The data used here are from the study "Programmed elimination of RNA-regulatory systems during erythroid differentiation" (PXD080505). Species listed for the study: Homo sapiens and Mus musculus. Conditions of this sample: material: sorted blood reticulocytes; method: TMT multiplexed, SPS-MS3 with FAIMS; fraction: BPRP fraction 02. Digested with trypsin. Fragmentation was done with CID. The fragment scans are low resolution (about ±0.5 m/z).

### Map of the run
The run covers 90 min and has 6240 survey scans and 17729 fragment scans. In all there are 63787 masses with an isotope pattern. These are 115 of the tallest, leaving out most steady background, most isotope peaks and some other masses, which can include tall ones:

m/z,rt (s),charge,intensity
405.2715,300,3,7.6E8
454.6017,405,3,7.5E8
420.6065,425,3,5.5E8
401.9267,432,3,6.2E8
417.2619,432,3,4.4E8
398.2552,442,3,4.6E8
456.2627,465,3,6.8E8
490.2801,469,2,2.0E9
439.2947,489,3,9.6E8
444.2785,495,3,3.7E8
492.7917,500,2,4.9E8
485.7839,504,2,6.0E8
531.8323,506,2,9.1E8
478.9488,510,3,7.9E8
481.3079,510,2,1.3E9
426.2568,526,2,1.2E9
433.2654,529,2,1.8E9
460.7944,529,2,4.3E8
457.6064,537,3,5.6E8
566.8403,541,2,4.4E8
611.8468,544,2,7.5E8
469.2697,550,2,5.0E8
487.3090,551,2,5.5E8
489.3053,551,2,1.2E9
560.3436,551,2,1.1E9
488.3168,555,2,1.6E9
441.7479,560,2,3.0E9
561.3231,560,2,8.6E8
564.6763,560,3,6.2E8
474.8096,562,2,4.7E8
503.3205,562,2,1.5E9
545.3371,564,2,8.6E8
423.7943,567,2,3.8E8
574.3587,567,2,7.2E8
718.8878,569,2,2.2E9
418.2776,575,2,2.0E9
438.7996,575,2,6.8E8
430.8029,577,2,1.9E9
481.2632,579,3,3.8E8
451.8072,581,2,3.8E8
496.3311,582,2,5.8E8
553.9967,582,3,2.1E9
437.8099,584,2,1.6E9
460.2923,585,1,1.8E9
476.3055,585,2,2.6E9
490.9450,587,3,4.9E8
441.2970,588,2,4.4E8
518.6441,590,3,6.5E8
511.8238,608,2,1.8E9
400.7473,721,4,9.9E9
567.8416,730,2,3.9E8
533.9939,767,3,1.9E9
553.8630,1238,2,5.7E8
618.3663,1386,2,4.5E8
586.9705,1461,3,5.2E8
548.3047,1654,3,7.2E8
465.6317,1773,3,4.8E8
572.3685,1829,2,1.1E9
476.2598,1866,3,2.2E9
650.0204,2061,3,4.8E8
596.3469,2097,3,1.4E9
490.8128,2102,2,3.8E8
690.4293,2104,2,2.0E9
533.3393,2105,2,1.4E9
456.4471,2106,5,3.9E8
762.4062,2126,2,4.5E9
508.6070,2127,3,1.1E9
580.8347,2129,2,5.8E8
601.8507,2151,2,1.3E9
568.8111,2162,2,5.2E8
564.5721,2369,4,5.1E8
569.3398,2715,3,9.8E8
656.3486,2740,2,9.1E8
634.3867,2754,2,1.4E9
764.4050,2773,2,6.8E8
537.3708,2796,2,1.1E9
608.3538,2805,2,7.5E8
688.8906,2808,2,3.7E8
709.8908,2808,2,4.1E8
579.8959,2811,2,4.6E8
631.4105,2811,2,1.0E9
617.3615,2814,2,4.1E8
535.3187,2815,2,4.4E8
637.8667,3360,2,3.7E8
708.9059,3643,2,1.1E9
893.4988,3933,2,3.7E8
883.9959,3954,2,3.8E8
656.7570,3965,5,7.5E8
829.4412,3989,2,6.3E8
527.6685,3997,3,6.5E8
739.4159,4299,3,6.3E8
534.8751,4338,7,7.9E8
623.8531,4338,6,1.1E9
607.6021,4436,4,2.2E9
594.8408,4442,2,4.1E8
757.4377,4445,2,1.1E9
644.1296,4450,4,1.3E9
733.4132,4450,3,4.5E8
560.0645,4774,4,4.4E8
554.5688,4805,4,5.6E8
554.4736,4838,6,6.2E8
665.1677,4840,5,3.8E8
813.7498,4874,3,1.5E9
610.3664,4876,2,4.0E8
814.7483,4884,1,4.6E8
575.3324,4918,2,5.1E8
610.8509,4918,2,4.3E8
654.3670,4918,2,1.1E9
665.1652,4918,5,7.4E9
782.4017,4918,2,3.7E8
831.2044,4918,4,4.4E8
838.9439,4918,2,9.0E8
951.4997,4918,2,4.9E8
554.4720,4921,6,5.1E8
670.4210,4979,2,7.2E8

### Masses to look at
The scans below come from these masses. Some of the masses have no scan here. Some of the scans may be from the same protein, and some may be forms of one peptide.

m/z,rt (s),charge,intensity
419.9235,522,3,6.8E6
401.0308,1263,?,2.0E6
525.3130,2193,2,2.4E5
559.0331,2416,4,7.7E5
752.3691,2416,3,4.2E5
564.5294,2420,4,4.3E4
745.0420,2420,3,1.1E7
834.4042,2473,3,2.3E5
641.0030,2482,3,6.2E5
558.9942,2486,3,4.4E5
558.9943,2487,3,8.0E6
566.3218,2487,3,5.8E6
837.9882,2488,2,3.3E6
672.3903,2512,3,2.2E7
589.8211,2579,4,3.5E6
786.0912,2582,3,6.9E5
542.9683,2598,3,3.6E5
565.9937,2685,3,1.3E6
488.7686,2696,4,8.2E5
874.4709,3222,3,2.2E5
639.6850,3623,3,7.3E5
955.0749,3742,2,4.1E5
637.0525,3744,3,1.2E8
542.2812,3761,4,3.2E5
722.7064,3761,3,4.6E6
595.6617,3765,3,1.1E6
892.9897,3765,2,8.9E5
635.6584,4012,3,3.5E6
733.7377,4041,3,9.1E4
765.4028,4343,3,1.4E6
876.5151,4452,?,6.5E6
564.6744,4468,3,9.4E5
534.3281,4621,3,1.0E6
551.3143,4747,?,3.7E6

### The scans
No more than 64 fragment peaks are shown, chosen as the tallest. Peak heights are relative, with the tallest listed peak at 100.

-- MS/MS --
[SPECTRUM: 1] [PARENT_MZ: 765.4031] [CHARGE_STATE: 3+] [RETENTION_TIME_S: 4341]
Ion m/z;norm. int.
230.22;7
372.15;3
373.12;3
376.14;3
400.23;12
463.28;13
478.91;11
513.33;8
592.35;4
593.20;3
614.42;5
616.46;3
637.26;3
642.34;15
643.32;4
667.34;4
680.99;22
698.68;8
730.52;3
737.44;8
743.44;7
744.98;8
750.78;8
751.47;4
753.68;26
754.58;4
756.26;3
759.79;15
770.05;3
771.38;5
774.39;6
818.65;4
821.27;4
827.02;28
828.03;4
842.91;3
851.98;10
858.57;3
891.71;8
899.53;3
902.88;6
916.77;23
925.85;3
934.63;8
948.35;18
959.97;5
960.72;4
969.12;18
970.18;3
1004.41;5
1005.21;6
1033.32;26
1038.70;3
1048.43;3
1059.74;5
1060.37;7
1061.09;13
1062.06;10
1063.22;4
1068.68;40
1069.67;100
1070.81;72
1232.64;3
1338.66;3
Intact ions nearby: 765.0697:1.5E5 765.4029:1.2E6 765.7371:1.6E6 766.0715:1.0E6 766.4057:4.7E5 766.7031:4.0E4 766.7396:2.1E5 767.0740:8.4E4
Leading candidate: [+229.1629]-GLLEEQYFELTQESK[+229.1629] plus a sodium ion in place of a proton (+21.982 Da), site not determined
ID confidence: tentative
Other possibilities: [+229.1629]-GILEEQYFELTQESK[+229.1629] with a sodium ion in place of a proton (+21.982 Da) (unlocalised) - tentative
Leucine and isoleucine cannot be told apart here.
Annotated peaks (best match): y1 376.14; y2 463.28; y3 592.35; y6 934.63; y8 1232.64; y9^2+ 698.68; y11^2+ 827.02; y12^2+ 891.71; y13^2+ 948.35; y14^2+ 1004.41; b2 400.23; b3 513.33; b4 642.34; b5 771.38; b6 899.53; b9^2+ 680.99; b10^2+ 737.44; b12^2+ 851.98; b13^2+ 916.77; b14^2+ 959.97; b12-H2O^2+ 842.91; a4 614.42; a5 743.44; b4 isotope 643.32

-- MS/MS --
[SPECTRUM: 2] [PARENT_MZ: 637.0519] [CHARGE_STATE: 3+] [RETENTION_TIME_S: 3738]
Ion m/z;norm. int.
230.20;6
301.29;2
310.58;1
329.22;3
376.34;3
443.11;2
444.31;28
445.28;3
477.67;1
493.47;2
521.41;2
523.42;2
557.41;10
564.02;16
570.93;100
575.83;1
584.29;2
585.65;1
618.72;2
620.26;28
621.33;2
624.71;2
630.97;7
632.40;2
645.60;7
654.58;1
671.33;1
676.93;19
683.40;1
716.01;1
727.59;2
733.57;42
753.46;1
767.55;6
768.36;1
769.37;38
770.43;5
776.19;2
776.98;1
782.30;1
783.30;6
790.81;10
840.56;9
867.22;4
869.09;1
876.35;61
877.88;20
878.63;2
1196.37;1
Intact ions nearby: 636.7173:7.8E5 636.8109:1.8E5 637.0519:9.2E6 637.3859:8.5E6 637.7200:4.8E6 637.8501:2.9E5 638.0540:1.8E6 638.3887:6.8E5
Leading candidate: [+229.1629]-VDLPDK[+229.1629]YPFK[+229.1629]
ID confidence: confident
Other possibilities: n/a
Annotated peaks: y2 523.42; y3 620.26; y4 783.30; y5^2+ 570.93; y7^2+ 676.93; y8^2+ 733.57; y9^2+ 790.81; b1 329.22; b2 444.31; b3 557.41; b5 769.37; b6^2+ 564.02; b7^2+ 645.60; b9^2+ 767.55; b2 isotope 445.28; y3 isotope 621.33; b5 isotope 770.43

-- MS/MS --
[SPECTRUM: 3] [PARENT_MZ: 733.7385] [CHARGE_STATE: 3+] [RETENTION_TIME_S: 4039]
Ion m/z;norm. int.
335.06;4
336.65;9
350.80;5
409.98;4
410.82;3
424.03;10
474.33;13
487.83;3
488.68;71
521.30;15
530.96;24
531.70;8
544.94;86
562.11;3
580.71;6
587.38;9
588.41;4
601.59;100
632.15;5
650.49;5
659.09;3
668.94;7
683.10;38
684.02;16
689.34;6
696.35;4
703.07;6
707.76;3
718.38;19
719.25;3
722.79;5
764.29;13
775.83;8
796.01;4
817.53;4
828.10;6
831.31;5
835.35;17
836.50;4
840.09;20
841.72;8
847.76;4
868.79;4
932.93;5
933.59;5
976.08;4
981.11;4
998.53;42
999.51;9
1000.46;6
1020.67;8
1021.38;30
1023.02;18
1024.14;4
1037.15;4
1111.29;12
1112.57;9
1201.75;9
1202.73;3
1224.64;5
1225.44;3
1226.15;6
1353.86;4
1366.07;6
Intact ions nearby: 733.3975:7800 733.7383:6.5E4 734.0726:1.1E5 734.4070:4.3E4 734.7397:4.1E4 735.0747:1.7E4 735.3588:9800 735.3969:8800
Leading candidate: [+229.1629]-K[+229.1629]IFQILYANEGEC[+57.0215]R
ID confidence: confident
Other possibilities: n/a
Annotated peaks: y2 335.06; y4 521.30; y6 764.29; y7 835.35; y8 998.53; y10 1224.64; b1 587.38; b2^2+ 350.80; b4^2+ 488.68; b5^2+ 544.94; b6 1201.75; b6^2+ 601.59; b7^2+ 683.10; b8^2+ 718.38; b10^2+ 840.09; b12^2+ 932.93; y5-H2O 632.15; b1 isotope 588.41; y7 isotope 836.50; y8 isotope 999.51; b6 isotope 1202.73

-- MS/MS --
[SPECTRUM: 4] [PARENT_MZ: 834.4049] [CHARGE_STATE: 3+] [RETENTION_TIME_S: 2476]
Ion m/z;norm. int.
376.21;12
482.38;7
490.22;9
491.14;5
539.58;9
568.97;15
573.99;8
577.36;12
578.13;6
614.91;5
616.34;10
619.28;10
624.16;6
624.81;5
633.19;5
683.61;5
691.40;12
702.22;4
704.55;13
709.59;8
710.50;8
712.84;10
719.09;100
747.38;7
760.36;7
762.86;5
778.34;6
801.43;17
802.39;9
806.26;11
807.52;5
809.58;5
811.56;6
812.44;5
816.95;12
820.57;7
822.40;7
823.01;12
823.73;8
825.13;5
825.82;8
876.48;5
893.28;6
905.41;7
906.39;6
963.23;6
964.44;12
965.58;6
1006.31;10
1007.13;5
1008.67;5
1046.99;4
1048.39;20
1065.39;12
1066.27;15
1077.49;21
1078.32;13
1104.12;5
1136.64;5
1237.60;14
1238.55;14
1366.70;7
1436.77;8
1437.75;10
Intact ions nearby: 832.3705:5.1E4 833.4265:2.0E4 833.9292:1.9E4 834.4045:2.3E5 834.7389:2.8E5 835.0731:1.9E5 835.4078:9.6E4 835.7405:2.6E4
Leading candidate: [+229.1629]-LSDAGQYLC[+57.0215]QAGDDSNSNK[+229.1629]
ID confidence: confident
Other possibilities: n/a
Annotated peaks: y1 376.21; y2 490.22; y3 577.36; y4 691.40; y5 778.34; y8 1065.39; y9 1136.64; y9^2+ 568.97; y11^2+ 712.84; b4 616.34; b6 801.43; b7 964.44; b8 1077.49; b9 1237.60; b9^2+ 619.28; b11 1436.77; b11^2+ 719.09; b12^2+ 747.38; b17^2+ 1006.31; y6-NH3 876.48; y8-NH3 1048.39; b6 isotope 802.39; b7 isotope 965.58; b8 isotope 1078.32; b9 isotope 1238.55

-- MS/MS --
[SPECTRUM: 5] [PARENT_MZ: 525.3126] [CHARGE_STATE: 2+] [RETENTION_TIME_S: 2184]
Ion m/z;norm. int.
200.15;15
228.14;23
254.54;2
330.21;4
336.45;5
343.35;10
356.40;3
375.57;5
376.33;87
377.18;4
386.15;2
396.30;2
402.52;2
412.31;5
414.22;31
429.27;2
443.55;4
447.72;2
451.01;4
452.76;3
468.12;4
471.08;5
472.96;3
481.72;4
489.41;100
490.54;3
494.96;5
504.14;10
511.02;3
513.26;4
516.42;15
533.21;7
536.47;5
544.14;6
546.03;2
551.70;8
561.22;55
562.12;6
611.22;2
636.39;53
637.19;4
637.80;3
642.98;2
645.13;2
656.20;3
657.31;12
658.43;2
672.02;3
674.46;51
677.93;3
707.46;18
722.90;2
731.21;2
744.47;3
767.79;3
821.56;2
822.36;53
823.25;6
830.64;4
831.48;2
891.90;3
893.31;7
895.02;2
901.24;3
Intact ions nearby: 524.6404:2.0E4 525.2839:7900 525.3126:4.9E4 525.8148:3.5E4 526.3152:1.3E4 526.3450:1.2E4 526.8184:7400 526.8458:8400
Leading candidate: NIDAFIK[+229.1629]
ID confidence: tentative
Other possibilities: NLDAFIK[+229.1629] - tentative
Leucine and isoleucine cannot be told apart here.
Annotated peaks (best match): y1 376.33; y2 489.41; y3 636.39; y4 707.46; y5 822.36; b2 228.14; b3 343.35; b4 414.22; b5 561.22; b6 674.46; b6-NH3 657.31; a2 200.15; parent-H2O^2+ 516.42; y1 isotope 377.18; y2 isotope 490.54; b5 isotope 562.12; b6-NH3 isotope 658.43; y5 isotope 823.25

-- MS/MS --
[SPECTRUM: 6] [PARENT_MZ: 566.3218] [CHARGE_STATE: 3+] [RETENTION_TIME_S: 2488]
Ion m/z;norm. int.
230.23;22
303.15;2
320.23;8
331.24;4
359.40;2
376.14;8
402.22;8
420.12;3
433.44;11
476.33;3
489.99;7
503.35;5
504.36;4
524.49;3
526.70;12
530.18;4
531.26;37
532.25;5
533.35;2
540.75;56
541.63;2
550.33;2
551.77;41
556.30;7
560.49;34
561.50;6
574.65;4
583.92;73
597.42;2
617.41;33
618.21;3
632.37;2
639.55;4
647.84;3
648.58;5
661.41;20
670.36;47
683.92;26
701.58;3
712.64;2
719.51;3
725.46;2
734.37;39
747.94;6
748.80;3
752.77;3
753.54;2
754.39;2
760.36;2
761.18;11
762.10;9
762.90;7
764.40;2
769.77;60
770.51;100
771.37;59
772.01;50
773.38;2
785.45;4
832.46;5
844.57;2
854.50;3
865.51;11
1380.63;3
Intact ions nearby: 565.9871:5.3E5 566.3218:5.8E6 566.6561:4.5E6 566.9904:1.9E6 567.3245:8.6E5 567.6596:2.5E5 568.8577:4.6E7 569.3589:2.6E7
Leading candidate: [+229.1629]-TAETSLPEIQK[+229.1629] and a sodium ion in place of a proton (+21.982 Da), position not fixed by the fragments
ID confidence: fairly confident
Other possibilities: n/a
Annotated peaks: y1 376.14; y3 617.41; y5 865.51; y5^2+ 433.44; y6^2+ 489.99; y8^2+ 583.92; y9^2+ 648.58; y10^2+ 683.92; b1 331.24; b2 402.22; b3 531.26; b4 632.37; b6 832.46; b8^2+ 540.75; b9^2+ 597.42; b10^2+ 661.41; a1 303.15; a3 503.35; parent-H2O^3+ 560.49; b3 isotope 532.25

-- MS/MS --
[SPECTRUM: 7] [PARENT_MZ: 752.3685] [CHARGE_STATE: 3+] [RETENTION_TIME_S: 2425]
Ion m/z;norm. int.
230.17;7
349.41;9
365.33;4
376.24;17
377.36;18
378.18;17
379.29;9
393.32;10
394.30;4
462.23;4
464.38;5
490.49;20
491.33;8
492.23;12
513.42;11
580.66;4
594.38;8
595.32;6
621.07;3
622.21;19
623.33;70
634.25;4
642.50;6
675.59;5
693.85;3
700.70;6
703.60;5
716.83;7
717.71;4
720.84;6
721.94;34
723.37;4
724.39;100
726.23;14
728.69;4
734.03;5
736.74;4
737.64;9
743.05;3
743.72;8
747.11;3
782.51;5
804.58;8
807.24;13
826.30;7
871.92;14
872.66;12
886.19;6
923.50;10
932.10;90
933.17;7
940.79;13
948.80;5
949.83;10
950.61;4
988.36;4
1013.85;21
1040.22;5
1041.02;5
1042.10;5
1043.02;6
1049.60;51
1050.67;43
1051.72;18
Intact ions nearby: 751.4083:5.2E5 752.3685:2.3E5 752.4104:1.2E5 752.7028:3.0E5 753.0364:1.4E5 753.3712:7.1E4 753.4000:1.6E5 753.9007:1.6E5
Leading candidate: [+229.1629]-YPNAELAWC[+57.0215]QEEHK[+229.1629] + a sodium ion in place of a proton (+21.982 Da) (site open)
ID confidence: fairly confident
Other possibilities: n/a
Annotated peaks: y1 376.24; y2 513.42; y3 642.50; y9^2+ 726.23; y13^2+ 932.10; b1 393.32; b2 490.49; b4 675.59; b5 804.58; b11^2+ 807.24; b12^2+ 871.92; b13^2+ 940.79; a1 365.33; b2 isotope 491.33

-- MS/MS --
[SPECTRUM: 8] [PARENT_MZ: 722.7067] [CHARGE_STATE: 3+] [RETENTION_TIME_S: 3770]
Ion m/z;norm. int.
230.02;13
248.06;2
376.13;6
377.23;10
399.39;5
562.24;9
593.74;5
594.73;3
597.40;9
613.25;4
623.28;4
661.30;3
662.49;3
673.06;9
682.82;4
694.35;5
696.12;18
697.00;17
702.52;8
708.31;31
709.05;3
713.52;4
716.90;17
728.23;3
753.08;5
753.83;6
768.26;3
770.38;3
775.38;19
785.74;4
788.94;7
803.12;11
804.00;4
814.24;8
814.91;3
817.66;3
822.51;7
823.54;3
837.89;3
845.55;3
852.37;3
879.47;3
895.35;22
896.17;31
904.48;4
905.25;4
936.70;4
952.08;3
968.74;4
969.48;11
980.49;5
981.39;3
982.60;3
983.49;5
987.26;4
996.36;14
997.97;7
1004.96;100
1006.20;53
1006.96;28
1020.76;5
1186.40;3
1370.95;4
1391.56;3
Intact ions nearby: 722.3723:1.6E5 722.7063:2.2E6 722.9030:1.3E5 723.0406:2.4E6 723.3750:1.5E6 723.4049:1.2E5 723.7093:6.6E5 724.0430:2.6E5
Leading candidate: [+229.1629]-FYGPQGTPYEGGVWK[+229.1629] with a sodium ion in place of a proton (+21.982 Da); the site is not settled
ID confidence: fairly confident
Other possibilities: n/a
Annotated peaks: y1 376.13; y2 562.24; y3 661.30; y5 775.38; y8^2+ 593.74; y10^2+ 673.06; y14^2+ 895.35; b1 377.23; b3 597.40; b4 694.35; b5 822.51; b6 879.47; b7 980.49; b10 1391.56; b10^2+ 696.12; b13^2+ 803.12; b14^2+ 896.17; parent-H2O^3+ 716.90; b5 isotope 823.54; b7 isotope 981.39

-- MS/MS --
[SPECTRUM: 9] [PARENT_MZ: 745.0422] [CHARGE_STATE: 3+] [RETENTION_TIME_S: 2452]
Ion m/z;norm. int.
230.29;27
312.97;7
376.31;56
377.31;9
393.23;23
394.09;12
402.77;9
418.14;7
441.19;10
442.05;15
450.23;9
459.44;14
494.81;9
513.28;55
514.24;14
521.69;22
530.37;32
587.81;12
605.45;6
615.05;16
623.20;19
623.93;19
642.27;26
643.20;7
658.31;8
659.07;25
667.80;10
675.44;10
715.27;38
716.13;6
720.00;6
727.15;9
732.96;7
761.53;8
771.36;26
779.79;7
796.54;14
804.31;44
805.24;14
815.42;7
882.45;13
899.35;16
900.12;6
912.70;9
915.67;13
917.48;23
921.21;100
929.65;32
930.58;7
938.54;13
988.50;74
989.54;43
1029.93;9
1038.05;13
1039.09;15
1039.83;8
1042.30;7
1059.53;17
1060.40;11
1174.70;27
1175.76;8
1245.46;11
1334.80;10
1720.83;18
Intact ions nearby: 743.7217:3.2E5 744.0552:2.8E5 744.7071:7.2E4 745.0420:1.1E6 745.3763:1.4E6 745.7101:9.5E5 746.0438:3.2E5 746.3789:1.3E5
Against scan 7, this peptide measures about 21.98 Da lighter. The peaks in common include that scan's b1, b4, b5, y1, y2 and y3. Shifted by that mass, divided by the ion's charge: scan 7's b11^2+ to 796.54, b13^2+ to 929.65, y9^2+ to 715.27, y13^2+ to 921.21.
Leading candidate: [+229.1629]-YPNAELAWC[+57.0215]QEEHK[+229.1629]
ID confidence: confident
Other possibilities: n/a
Annotated peaks: y1 376.31; y2 513.28; y3 642.27; y4 771.36; y5 899.35; y5^2+ 450.23; y6 1059.53; y6^2+ 530.37; y7 1245.46; y7^2+ 623.20; y9^2+ 715.27; y10^2+ 779.79; y11^2+ 815.42; y13^2+ 921.21; b1 393.23; b4 675.44; b5 804.31; b5^2+ 402.77; b6 917.48; b6^2+ 459.44; b7 988.50; b7^2+ 494.81; b8 1174.70; b8^2+ 587.81; b9^2+ 667.80; b11^2+ 796.54; b12 1720.83; b13^2+ 929.65; y5-NH3 882.45; b4-NH3 658.31; y8^2+ or b9-H2O^2+ 659.07; y1 isotope 377.31; y2 isotope 514.24; y3 isotope 643.20; b5 isotope 805.24; b7 isotope 989.54; y6 isotope 1060.40; b8 isotope 1175.76

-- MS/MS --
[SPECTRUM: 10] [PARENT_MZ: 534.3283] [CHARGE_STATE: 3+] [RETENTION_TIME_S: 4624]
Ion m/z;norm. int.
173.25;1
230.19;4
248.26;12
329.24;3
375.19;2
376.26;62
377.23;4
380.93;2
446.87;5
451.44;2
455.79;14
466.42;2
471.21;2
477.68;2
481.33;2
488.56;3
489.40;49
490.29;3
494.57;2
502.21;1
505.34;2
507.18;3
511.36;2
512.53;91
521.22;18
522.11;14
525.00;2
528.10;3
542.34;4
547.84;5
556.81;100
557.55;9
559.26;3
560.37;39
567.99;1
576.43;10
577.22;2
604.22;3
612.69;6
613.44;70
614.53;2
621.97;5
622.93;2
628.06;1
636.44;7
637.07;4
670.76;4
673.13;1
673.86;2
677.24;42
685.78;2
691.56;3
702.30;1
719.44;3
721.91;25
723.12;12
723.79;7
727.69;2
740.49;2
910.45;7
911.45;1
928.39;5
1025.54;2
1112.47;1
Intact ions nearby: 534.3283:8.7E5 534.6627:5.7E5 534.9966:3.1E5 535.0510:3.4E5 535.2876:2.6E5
Leading candidate: [+229.1629]-LFSYTSIALK[+229.1629]
ID confidence: confident
Other possibilities: n/a
Annotated peaks: y1 376.26; y2 489.40; y3 560.37; b6 928.39; b7^2+ 521.22; b9^2+ 613.44; y3-H2O 542.34; b3-H2O 559.26; b6-H2O 910.45; b6-H2O^2+ 455.79; b7-H2O^2+ or y7^2+ 512.53; b8^2+ or y8^2+ 556.81; y1 isotope 377.23; b6-H2O isotope 911.45

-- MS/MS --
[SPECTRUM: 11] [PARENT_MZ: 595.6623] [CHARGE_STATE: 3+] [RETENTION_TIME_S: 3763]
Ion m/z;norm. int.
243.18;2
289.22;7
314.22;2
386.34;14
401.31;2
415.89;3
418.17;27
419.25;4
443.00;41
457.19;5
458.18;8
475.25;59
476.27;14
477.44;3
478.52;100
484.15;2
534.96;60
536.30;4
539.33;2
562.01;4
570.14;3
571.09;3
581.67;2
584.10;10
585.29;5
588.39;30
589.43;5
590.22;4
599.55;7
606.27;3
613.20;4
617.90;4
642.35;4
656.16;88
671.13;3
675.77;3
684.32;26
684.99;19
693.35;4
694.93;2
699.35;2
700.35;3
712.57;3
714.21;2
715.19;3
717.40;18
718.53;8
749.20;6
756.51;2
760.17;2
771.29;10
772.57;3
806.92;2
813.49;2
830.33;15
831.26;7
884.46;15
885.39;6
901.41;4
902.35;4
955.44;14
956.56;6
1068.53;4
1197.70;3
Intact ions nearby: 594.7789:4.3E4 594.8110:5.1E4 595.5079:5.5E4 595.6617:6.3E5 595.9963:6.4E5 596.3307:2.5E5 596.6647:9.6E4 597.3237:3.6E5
Leading candidate: [+229.1629]-LDGAQGLALEIGENR
ID confidence: confident
Other possibilities: n/a
Annotated peaks: y2 289.22; y3 418.17; y4 475.25; y5 588.39; y6 717.40; y7 830.33; y7^2+ 415.89; y8 901.41; y10^2+ 536.30; b5 714.21; b6 771.29; b6^2+ 386.34; b7 884.46; b7^2+ 443.00; b8 955.44; b8^2+ 478.52; b9 1068.53; b9^2+ 534.96; b10 1197.70; b11^2+ 656.16; b12^2+ 684.32; y4-H2O 457.19; y6-H2O 699.35; b2 or y4-NH3 458.18; y3 isotope 419.25; y4 isotope 476.27; y5 isotope 589.43; y6 isotope 718.53; y7 isotope 831.26; b7 isotope 885.39; b8 isotope 956.56

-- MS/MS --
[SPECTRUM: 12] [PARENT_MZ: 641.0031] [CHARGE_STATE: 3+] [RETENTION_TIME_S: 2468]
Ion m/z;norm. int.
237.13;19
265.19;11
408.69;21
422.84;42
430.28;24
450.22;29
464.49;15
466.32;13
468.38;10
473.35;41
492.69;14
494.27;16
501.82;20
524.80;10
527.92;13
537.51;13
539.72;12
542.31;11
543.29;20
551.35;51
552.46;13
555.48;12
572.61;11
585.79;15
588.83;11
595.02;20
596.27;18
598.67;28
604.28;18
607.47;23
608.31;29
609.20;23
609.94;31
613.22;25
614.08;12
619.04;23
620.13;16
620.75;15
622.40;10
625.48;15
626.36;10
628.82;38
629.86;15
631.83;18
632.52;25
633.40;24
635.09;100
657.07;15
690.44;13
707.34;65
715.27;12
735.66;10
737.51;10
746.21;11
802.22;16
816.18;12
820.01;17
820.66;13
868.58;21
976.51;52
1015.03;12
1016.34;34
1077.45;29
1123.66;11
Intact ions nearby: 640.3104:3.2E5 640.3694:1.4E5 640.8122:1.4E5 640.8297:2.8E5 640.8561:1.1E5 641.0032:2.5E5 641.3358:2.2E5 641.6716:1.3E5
Leading candidate: [+229.1629]-AC[+57.0215]FVHTGVYNLGTPR
ID confidence: confident
Other possibilities: n/a
Annotated peaks: y4 430.28; y5 543.29; y9 976.51; y10^2+ 539.72; b3 608.31; b4 707.34; b5^2+ 422.84; b6^2+ 473.35; b7^2+ 501.82; b8^2+ 551.35; b7-H2O^2+ 492.69; b8-H2O^2+ 542.31; b11-H2O^2+ 737.51; parent-H2O^3+ 635.09

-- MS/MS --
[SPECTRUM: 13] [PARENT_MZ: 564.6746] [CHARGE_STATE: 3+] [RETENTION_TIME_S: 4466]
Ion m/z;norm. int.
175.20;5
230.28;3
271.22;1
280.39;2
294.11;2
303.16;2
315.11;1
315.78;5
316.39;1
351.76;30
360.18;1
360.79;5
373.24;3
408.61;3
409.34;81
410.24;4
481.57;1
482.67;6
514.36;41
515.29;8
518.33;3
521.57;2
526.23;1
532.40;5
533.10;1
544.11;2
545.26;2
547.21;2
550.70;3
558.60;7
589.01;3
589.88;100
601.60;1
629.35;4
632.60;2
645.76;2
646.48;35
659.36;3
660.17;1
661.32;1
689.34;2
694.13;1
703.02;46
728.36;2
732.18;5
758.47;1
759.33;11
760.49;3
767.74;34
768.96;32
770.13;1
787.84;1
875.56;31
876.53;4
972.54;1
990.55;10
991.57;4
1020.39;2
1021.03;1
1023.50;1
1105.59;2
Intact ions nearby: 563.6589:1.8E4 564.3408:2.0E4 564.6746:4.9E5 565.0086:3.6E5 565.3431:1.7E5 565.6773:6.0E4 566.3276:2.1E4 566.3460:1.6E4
Leading candidate: [+229.1629]-K[+229.1629]DDFVDLLLR
ID confidence: confident
Other possibilities: n/a
Annotated peaks: y1 175.20; y4 514.36; y5 629.35; y6 728.36; y7 875.56; y8 990.55; y9 1105.59; b2^2+ 351.76; b3^2+ 409.34; b5^2+ 532.40; b6^2+ 589.88; b7^2+ 646.48; b8^2+ 703.02; b9^2+ 759.33; y4 isotope 515.29; y7 isotope 876.53; y8 isotope 991.57

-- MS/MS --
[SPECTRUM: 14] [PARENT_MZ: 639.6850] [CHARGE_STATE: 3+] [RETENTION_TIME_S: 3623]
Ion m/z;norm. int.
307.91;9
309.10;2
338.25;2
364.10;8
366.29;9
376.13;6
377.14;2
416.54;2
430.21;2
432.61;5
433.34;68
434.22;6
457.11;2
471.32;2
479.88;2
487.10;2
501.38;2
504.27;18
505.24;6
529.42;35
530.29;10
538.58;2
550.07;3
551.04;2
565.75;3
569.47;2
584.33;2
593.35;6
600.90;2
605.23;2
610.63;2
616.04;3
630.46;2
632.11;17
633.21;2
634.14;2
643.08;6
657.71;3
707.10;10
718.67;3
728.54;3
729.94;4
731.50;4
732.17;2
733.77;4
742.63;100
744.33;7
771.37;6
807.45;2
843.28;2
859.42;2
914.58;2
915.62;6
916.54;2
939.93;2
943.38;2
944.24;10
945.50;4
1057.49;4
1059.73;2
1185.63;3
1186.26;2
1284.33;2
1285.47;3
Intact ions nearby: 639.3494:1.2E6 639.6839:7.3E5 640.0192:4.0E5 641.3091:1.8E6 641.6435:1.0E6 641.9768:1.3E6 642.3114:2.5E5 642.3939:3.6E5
Leading candidate: [+229.1629]-FYGSMELQVQAGK[+229.1629] at M+1
ID confidence: confident
Other possibilities: n/a
Annotated peaks: y1 376.13; y2 433.34; y3 504.27; y4 632.11; y5 731.50; y5^2+ 366.29; y6 859.42; b6 944.24; b7 1057.49; b7^2+ 529.42; b8 1185.63; b8^2+ 593.35; b10^2+ 707.10; b11^2+ 742.63; y2 isotope 434.22; y3 isotope 505.24; y4 isotope 633.21

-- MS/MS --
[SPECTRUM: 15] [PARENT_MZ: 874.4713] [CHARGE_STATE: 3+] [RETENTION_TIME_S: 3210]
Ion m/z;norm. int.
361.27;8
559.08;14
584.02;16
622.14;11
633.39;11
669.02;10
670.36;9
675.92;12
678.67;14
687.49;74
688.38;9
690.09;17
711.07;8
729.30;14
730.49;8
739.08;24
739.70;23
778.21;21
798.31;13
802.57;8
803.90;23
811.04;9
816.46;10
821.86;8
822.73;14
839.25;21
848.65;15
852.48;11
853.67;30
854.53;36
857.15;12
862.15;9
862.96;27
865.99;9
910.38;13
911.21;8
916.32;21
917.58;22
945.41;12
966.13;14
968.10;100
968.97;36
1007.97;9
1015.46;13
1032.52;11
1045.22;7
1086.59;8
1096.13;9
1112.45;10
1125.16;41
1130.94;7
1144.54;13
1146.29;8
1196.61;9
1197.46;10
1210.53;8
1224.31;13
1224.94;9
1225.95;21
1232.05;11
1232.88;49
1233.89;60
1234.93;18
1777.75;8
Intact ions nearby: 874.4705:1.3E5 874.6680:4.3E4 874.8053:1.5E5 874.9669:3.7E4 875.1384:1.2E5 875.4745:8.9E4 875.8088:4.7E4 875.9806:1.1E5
Leading candidate: [+229.1629]-MAK[+229.1629]PEEVLVVENDQGEVVR with a sodium ion in place of a proton (+21.982 Da) (unlocalised)
ID confidence: fairly confident
Other possibilities: n/a
Annotated peaks: y5 559.08; y6 687.49; y8 916.32; y10^2+ 584.02; y11^2+ 633.39; y12^2+ 690.09; y13^2+ 739.70; y14^2+ 803.90; y18^2+ 1130.94; b1 361.27; b5 1015.46; b6 1144.54; b10^2+ 778.21; b11^2+ 853.67; b12^2+ 910.38; b13^2+ 968.10; b14^2+ 1032.52; b16^2+ 1125.16; b18^2+ 1224.31; y17-H2O^2+ 1086.59; y6 isotope 688.38

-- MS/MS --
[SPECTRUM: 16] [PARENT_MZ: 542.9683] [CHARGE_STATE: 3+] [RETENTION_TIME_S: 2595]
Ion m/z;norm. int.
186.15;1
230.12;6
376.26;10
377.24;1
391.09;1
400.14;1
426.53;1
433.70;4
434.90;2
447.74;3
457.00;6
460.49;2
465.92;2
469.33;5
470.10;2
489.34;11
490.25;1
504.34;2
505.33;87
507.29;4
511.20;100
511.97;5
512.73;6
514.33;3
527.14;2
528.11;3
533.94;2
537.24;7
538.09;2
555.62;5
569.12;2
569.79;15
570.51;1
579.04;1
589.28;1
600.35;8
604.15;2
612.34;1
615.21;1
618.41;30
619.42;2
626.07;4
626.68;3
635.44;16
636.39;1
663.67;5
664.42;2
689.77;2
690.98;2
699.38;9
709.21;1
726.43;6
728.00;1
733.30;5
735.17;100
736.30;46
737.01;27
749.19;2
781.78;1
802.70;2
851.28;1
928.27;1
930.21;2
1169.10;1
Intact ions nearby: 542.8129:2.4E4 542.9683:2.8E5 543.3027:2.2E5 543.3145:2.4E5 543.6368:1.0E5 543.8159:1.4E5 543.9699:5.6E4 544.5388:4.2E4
Leading candidate: [+229.1629]-AC[+57.0215]QVALDEIK[+229.1629] and a sodium ion in place of a proton (+21.982 Da), position not fixed by the fragments
ID confidence: fairly confident
Other possibilities: n/a
Annotated peaks: y1 376.26; y2 489.34; y3 618.41; b7^2+ 505.33; b8^2+ 569.79; y3-H2O 600.35; parent-H2O^3+ 537.24; y1 isotope 377.24; y2 isotope 490.25; y3 isotope 619.42

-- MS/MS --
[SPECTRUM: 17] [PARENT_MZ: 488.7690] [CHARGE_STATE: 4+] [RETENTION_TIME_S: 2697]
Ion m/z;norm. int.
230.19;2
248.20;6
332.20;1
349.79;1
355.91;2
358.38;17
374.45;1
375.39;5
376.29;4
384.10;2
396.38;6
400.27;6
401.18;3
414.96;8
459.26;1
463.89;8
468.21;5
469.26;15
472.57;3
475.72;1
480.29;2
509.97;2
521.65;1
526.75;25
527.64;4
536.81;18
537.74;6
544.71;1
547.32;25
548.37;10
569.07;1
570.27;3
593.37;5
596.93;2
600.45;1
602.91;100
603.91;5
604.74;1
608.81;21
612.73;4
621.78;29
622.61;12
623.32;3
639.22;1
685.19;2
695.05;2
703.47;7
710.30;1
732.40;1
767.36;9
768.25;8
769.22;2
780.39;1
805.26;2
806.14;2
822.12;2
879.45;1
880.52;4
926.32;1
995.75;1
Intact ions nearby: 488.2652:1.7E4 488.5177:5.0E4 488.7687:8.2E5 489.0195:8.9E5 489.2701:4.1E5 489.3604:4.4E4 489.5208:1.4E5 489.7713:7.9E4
Leading candidate: [+229.1629]-LGFYGLHESDLDK[+229.1629]
ID confidence: confident
Other possibilities: n/a
Annotated peaks: y6^2+ 468.21; y7^2+ 536.81; y8^2+ 593.37; y9^2+ 621.78; y9^3+ 414.96; y10^2+ 703.47; y10^3+ 469.26; b2 400.27; b3 547.32; b5 767.36; b6 880.52; y7^3+ or y1-H2O 358.38; b9-H2O^2+ or b9-NH3^2+ 608.81; b3 isotope 548.37

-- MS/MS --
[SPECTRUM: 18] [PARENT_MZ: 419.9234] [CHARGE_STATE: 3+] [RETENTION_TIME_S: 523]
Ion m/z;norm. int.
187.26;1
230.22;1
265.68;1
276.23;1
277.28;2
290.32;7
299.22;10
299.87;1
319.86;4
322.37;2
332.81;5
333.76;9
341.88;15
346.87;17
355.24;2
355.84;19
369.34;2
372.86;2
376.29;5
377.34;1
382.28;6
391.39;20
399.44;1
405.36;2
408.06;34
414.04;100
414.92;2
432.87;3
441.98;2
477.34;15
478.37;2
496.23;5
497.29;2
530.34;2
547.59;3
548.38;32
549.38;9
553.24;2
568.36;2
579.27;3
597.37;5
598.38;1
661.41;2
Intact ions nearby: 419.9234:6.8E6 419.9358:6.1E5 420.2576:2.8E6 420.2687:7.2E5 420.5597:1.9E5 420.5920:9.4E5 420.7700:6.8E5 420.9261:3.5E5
Leading candidate: [+229.1629]-EHTIATK[+229.1629]
ID confidence: confident
Other possibilities: n/a
Annotated peaks: y1 376.29; y2 477.34; y3 548.38; y4 661.41; b2 496.23; b3 597.37; b3^2+ 299.22; b4^2+ 355.84; b5^2+ 391.39; y3-H2O 530.34; y4-H2O^2+ 322.37; b3-H2O 579.27; b4-H2O^2+ 346.87; b6-H2O^2+ 432.87; parent-H2O^3+ 414.04; y1 isotope 377.34; b2 isotope 497.29; y3 isotope 549.38; b3 isotope 598.38

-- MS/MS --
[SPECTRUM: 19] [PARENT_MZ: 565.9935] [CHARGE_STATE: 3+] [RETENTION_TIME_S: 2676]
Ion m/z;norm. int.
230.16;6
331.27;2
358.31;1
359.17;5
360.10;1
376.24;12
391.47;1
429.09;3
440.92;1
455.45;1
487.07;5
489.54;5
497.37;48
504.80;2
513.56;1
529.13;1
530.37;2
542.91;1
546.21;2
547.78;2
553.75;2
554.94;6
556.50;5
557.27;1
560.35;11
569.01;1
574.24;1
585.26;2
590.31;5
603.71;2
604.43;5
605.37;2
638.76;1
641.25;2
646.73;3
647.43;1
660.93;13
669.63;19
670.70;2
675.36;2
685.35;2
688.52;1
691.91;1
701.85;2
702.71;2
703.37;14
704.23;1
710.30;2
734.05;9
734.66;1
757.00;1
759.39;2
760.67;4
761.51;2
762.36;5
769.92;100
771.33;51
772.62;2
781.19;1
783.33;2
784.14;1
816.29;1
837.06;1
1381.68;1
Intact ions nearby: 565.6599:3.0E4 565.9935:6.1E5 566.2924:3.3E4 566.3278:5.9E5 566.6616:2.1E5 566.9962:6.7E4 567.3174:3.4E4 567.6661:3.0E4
Leading candidate: unassigned

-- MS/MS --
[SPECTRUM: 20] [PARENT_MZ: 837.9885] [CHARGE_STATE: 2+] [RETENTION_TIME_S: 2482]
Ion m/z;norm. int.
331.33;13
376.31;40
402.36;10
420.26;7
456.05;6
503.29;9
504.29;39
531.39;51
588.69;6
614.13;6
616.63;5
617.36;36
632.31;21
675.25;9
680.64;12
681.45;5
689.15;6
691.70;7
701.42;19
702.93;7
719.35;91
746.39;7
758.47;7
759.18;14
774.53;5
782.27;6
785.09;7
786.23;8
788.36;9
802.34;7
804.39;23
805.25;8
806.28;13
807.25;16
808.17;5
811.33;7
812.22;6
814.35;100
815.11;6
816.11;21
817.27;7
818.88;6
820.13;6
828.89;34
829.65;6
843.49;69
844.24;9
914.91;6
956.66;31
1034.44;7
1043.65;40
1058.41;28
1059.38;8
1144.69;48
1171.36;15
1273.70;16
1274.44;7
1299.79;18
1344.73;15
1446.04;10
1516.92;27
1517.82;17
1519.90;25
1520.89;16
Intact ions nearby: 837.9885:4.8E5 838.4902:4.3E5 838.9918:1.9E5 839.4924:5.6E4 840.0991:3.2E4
Compared with scan 6, the neutral mass is about 21.98 Da lighter. The peaks in common include scan 6's b1, b2, b3, b4, y1 and y3. Shifted by that mass: scan 6's y5 to 843.49.
Leading candidate: [+229.1629]-TAETSLPEIQK[+229.1629]
ID confidence: confident
Other possibilities: n/a
Annotated peaks: y1 376.31; y2 504.29; y3 617.36; y4 746.39; y5 843.49; y6 956.66; y7 1043.65; y8 1144.69; y9 1273.70; y10 1344.73; b1 331.33; b2 402.36; b3 531.39; b4 632.31; b5 719.35; b8 1058.41; b10 1299.79; b5-H2O 701.42; b6-H2O 814.35; a3 503.29; parent-H2O^2+ 828.89; b8 isotope 1059.38

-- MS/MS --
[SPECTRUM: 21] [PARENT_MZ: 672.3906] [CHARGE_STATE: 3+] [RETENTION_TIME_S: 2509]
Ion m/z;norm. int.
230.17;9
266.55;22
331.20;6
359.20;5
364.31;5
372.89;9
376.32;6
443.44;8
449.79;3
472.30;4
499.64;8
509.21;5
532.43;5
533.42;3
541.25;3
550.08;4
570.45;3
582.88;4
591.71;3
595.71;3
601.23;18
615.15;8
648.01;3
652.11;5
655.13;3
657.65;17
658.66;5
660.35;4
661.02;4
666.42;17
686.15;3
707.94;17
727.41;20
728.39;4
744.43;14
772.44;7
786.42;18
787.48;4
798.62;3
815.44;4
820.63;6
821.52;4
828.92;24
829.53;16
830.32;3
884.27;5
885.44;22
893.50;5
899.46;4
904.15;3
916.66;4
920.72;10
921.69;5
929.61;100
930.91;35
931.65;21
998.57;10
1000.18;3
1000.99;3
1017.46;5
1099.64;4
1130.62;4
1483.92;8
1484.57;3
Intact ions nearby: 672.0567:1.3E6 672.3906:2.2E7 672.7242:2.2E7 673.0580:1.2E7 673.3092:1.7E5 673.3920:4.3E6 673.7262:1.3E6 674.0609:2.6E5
Leading candidate: [+229.1629]-ELEANVLTTAPDRK[+229.1629]
ID confidence: confident
Other possibilities: n/a
Annotated peaks: y1 376.32; y2 532.43; y2^2+ 266.55; y4 744.43; y4^2+ 372.89; y5 815.44; y6 916.66; y7 1017.46; y8 1130.62; y11^2+ 707.94; y12^2+ 772.44; y13^2+ 828.92; b2 472.30; b5 786.42; b6 885.44; b7 998.57; b8 1099.64; b12 1483.92; y4-NH3 727.41; b8-H2O^2+ 541.25; a1 331.20; b3 or b9^2+ 601.23; parent-H2O^3+ 666.42; y4-NH3 isotope 728.39; b5 isotope 787.48

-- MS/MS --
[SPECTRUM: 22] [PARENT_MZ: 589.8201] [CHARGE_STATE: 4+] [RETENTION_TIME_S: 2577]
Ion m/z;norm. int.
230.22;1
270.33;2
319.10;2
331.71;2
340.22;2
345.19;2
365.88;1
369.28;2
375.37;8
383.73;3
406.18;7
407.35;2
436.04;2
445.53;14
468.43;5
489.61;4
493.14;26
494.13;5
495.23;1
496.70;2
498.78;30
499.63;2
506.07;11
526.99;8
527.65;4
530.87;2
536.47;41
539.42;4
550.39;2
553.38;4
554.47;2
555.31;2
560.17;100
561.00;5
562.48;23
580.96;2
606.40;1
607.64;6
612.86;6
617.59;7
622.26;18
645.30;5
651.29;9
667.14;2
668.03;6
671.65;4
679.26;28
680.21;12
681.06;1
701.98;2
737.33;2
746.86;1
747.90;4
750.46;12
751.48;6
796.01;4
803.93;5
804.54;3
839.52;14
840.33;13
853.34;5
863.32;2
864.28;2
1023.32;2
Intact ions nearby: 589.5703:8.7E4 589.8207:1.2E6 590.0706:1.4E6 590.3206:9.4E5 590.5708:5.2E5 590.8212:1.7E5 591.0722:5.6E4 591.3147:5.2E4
Leading candidate: [+229.1629]-DGHLNK[+229.1629]PIC[+57.0215]IAWSSSGR
ID confidence: confident
Other possibilities: n/a
Annotated peaks: y3 319.10; y4 406.18; y5 493.14; y6 679.26; y7 750.46; y8 863.32; y9 1023.32; y12^2+ 796.01; b3 539.42; b5^2+ 383.73; b6^2+ 562.48; b8^3+ 445.53; b9^3+ 498.78; b10^2+ 803.93; b10^3+ 536.47; b11^2+ 839.52; b11^3+ 560.17; b12^3+ 622.26; b13^3+ 651.29; y4 isotope 407.35; y5 isotope 494.13; y6 isotope 680.21; y7 isotope 751.48; y8 isotope 864.28

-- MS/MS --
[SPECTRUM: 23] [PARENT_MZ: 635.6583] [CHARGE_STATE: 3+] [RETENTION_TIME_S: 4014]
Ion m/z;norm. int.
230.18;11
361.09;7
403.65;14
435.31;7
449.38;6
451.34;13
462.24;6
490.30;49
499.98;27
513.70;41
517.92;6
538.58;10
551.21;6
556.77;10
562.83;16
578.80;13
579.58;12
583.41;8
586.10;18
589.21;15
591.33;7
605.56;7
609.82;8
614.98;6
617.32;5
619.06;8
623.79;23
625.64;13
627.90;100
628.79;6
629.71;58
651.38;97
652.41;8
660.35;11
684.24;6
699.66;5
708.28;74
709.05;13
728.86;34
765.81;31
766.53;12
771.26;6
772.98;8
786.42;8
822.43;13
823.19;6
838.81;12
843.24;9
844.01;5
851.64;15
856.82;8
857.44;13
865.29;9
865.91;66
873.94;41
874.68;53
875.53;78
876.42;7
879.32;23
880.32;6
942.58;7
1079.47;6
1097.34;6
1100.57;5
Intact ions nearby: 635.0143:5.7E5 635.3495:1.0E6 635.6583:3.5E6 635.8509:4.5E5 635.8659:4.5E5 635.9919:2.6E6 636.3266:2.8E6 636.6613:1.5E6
Leading candidate: [+229.1629]-MEVAQSELDIYLSR + a sodium ion in place of a proton (+21.982 Da) (site open)
ID confidence: fairly confident
Other possibilities: n/a
Annotated peaks: y5 651.38; y6 766.53; y7 879.32; y10^2+ 623.79; y12^2+ 708.28; y13^2+ 772.98; b1 361.09; b2 490.30; b3 589.21; b4 660.35; b6 875.53; b7^2+ 513.70; b9^2+ 627.90; b10^2+ 684.24; b11^2+ 765.81; b12^2+ 822.43; b13^2+ 865.91; y9-NH3 1100.57; b9-H2O^2+ 619.06; a2 462.24; parent-H2O^3+ 629.71; y5 isotope 652.41; b6 isotope 876.42; y7 isotope 880.32

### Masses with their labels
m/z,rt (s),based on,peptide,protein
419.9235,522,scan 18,[+229.1629]-EHTIATK[+229.1629],Arfgef2
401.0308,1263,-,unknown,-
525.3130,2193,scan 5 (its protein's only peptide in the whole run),NIDAFIK[+229.1629] (I or L uncertain),Mitochondrial protein C2orf69 homolog (Q9D9H8) (or a close relative) (rests on one peptide)
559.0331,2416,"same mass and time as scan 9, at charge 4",[+229.1629]-YPNAELAWC[+57.0215]QEEHK[+229.1629],Ogdh
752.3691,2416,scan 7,"[+229.1629]-YPNAELAWC[+57.0215]QEEHK[+229.1629], carrying a sodium ion in place of a proton (+21.982 Da) at an undetermined site",Ogdh
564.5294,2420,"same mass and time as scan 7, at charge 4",[+229.1629]-YPNAELAWC[+57.0215]QEEHK[+229.1629] + a sodium ion in place of a proton (+21.982 Da) (site open),Ogdh
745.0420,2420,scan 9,[+229.1629]-YPNAELAWC[+57.0215]QEEHK[+229.1629],Ogdh
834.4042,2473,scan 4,[+229.1629]-LSDAGQYLC[+57.0215]QAGDDSNSNK[+229.1629],PIGR
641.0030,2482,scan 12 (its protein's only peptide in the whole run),[+229.1629]-AC[+57.0215]FVHTGVYNLGTPR,Trappc8 (rests on one peptide)
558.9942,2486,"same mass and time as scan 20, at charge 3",[+229.1629]-TAETSLPEIQK[+229.1629],Smc4
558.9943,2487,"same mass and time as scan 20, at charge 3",[+229.1629]-TAETSLPEIQK[+229.1629],Smc4
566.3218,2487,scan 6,"[+229.1629]-TAETSLPEIQK[+229.1629] and a sodium ion in place of a proton (+21.982 Da), position not fixed by the fragments",Smc4
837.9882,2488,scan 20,[+229.1629]-TAETSLPEIQK[+229.1629],Smc4
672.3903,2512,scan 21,[+229.1629]-ELEANVLTTAPDRK[+229.1629],Smc4
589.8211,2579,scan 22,[+229.1629]-DGHLNK[+229.1629]PIC[+57.0215]IAWSSSGR,Vcpip1
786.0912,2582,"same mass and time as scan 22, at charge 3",[+229.1629]-DGHLNK[+229.1629]PIC[+57.0215]IAWSSSGR,Vcpip1
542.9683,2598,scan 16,"[+229.1629]-AC[+57.0215]QVALDEIK[+229.1629] and a sodium ion in place of a proton (+21.982 Da), position not fixed by the fragments",Arfgef2
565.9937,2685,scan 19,unknown,-
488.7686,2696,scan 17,[+229.1629]-LGFYGLHESDLDK[+229.1629],Ogdh
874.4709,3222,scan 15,"[+229.1629]-MAK[+229.1629]PEEVLVVENDQGEVVR and a sodium ion in place of a proton (+21.982 Da), position not fixed by the fragments",Xpo1
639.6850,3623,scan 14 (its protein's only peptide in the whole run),[+229.1629]-FYGSMELQVQAGK[+229.1629] at M+1,Vsir (rests on one peptide)
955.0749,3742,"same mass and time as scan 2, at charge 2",[+229.1629]-VDLPDK[+229.1629]YPFK[+229.1629],Ube2h
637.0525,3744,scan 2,[+229.1629]-VDLPDK[+229.1629]YPFK[+229.1629],Ube2h
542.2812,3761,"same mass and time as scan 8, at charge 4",[+229.1629]-FYGPQGTPYEGGVWK[+229.1629] with a sodium ion in place of a proton (+21.982 Da) (unlocalised),Ube2h
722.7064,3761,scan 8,"[+229.1629]-FYGPQGTPYEGGVWK[+229.1629] and a sodium ion in place of a proton (+21.982 Da), position not fixed by the fragments",Ube2h
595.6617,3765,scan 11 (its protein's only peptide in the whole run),[+229.1629]-LDGAQGLALEIGENR,Pih1d1 (rests on one peptide)
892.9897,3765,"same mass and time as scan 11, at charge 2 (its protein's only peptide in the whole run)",[+229.1629]-LDGAQGLALEIGENR,Pih1d1 (rests on one peptide)
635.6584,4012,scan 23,"[+229.1629]-MEVAQSELDIYLSR plus a sodium ion in place of a proton (+21.982 Da), site not determined",Smc4
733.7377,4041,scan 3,[+229.1629]-K[+229.1629]IFQILYANEGEC[+57.0215]R,Rock1
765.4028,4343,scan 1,"[+229.1629]-GLLEEQYFELTQESK[+229.1629] and a sodium ion in place of a proton (+21.982 Da), position not fixed by the fragments (I or L uncertain)",Rock1
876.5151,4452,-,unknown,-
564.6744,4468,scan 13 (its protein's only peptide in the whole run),[+229.1629]-K[+229.1629]DDFVDLLLR,Ppp6r1 (rests on one peptide)
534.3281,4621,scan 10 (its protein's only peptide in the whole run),[+229.1629]-LFSYTSIALK[+229.1629],Nhlrc2 (rests on one peptide)
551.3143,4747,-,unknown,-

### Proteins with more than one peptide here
- Scans 1 and 3: 2 peptides of Rho-associated protein kinase 1 (Rock1, P70335). These scans cover residues 907-921 and 1194-1207 of its 1354 residues.
- Scans 2 and 8: 2 peptides of Ubiquitin-conjugating enzyme E2 H (Ube2h, P62257). These scans cover residues 38-52 and 55-64 of its 183 residues.
- Scans 6, 20, 21 and 23: 3 peptides of Structural maintenance of chromosomes protein 4 (Smc4, Q8CG47). These scans cover residues 497-510, 839-852 and 976-986 of its 1286 residues.
- Scans 7, 9 and 17: 2 peptides of 2-oxoglutarate dehydrogenase complex component E1 (Ogdh, Q60597). These scans cover residues 172-184 and 948-961 of its 1023 residues.
- Scans 16 and 18: 2 peptides of Brefeldin A-inhibited guanine nucleotide-exchange protein 2 (Arfgef2, A2A5R2). These scans cover residues 35-44 and 841-847 of its 1792 residues.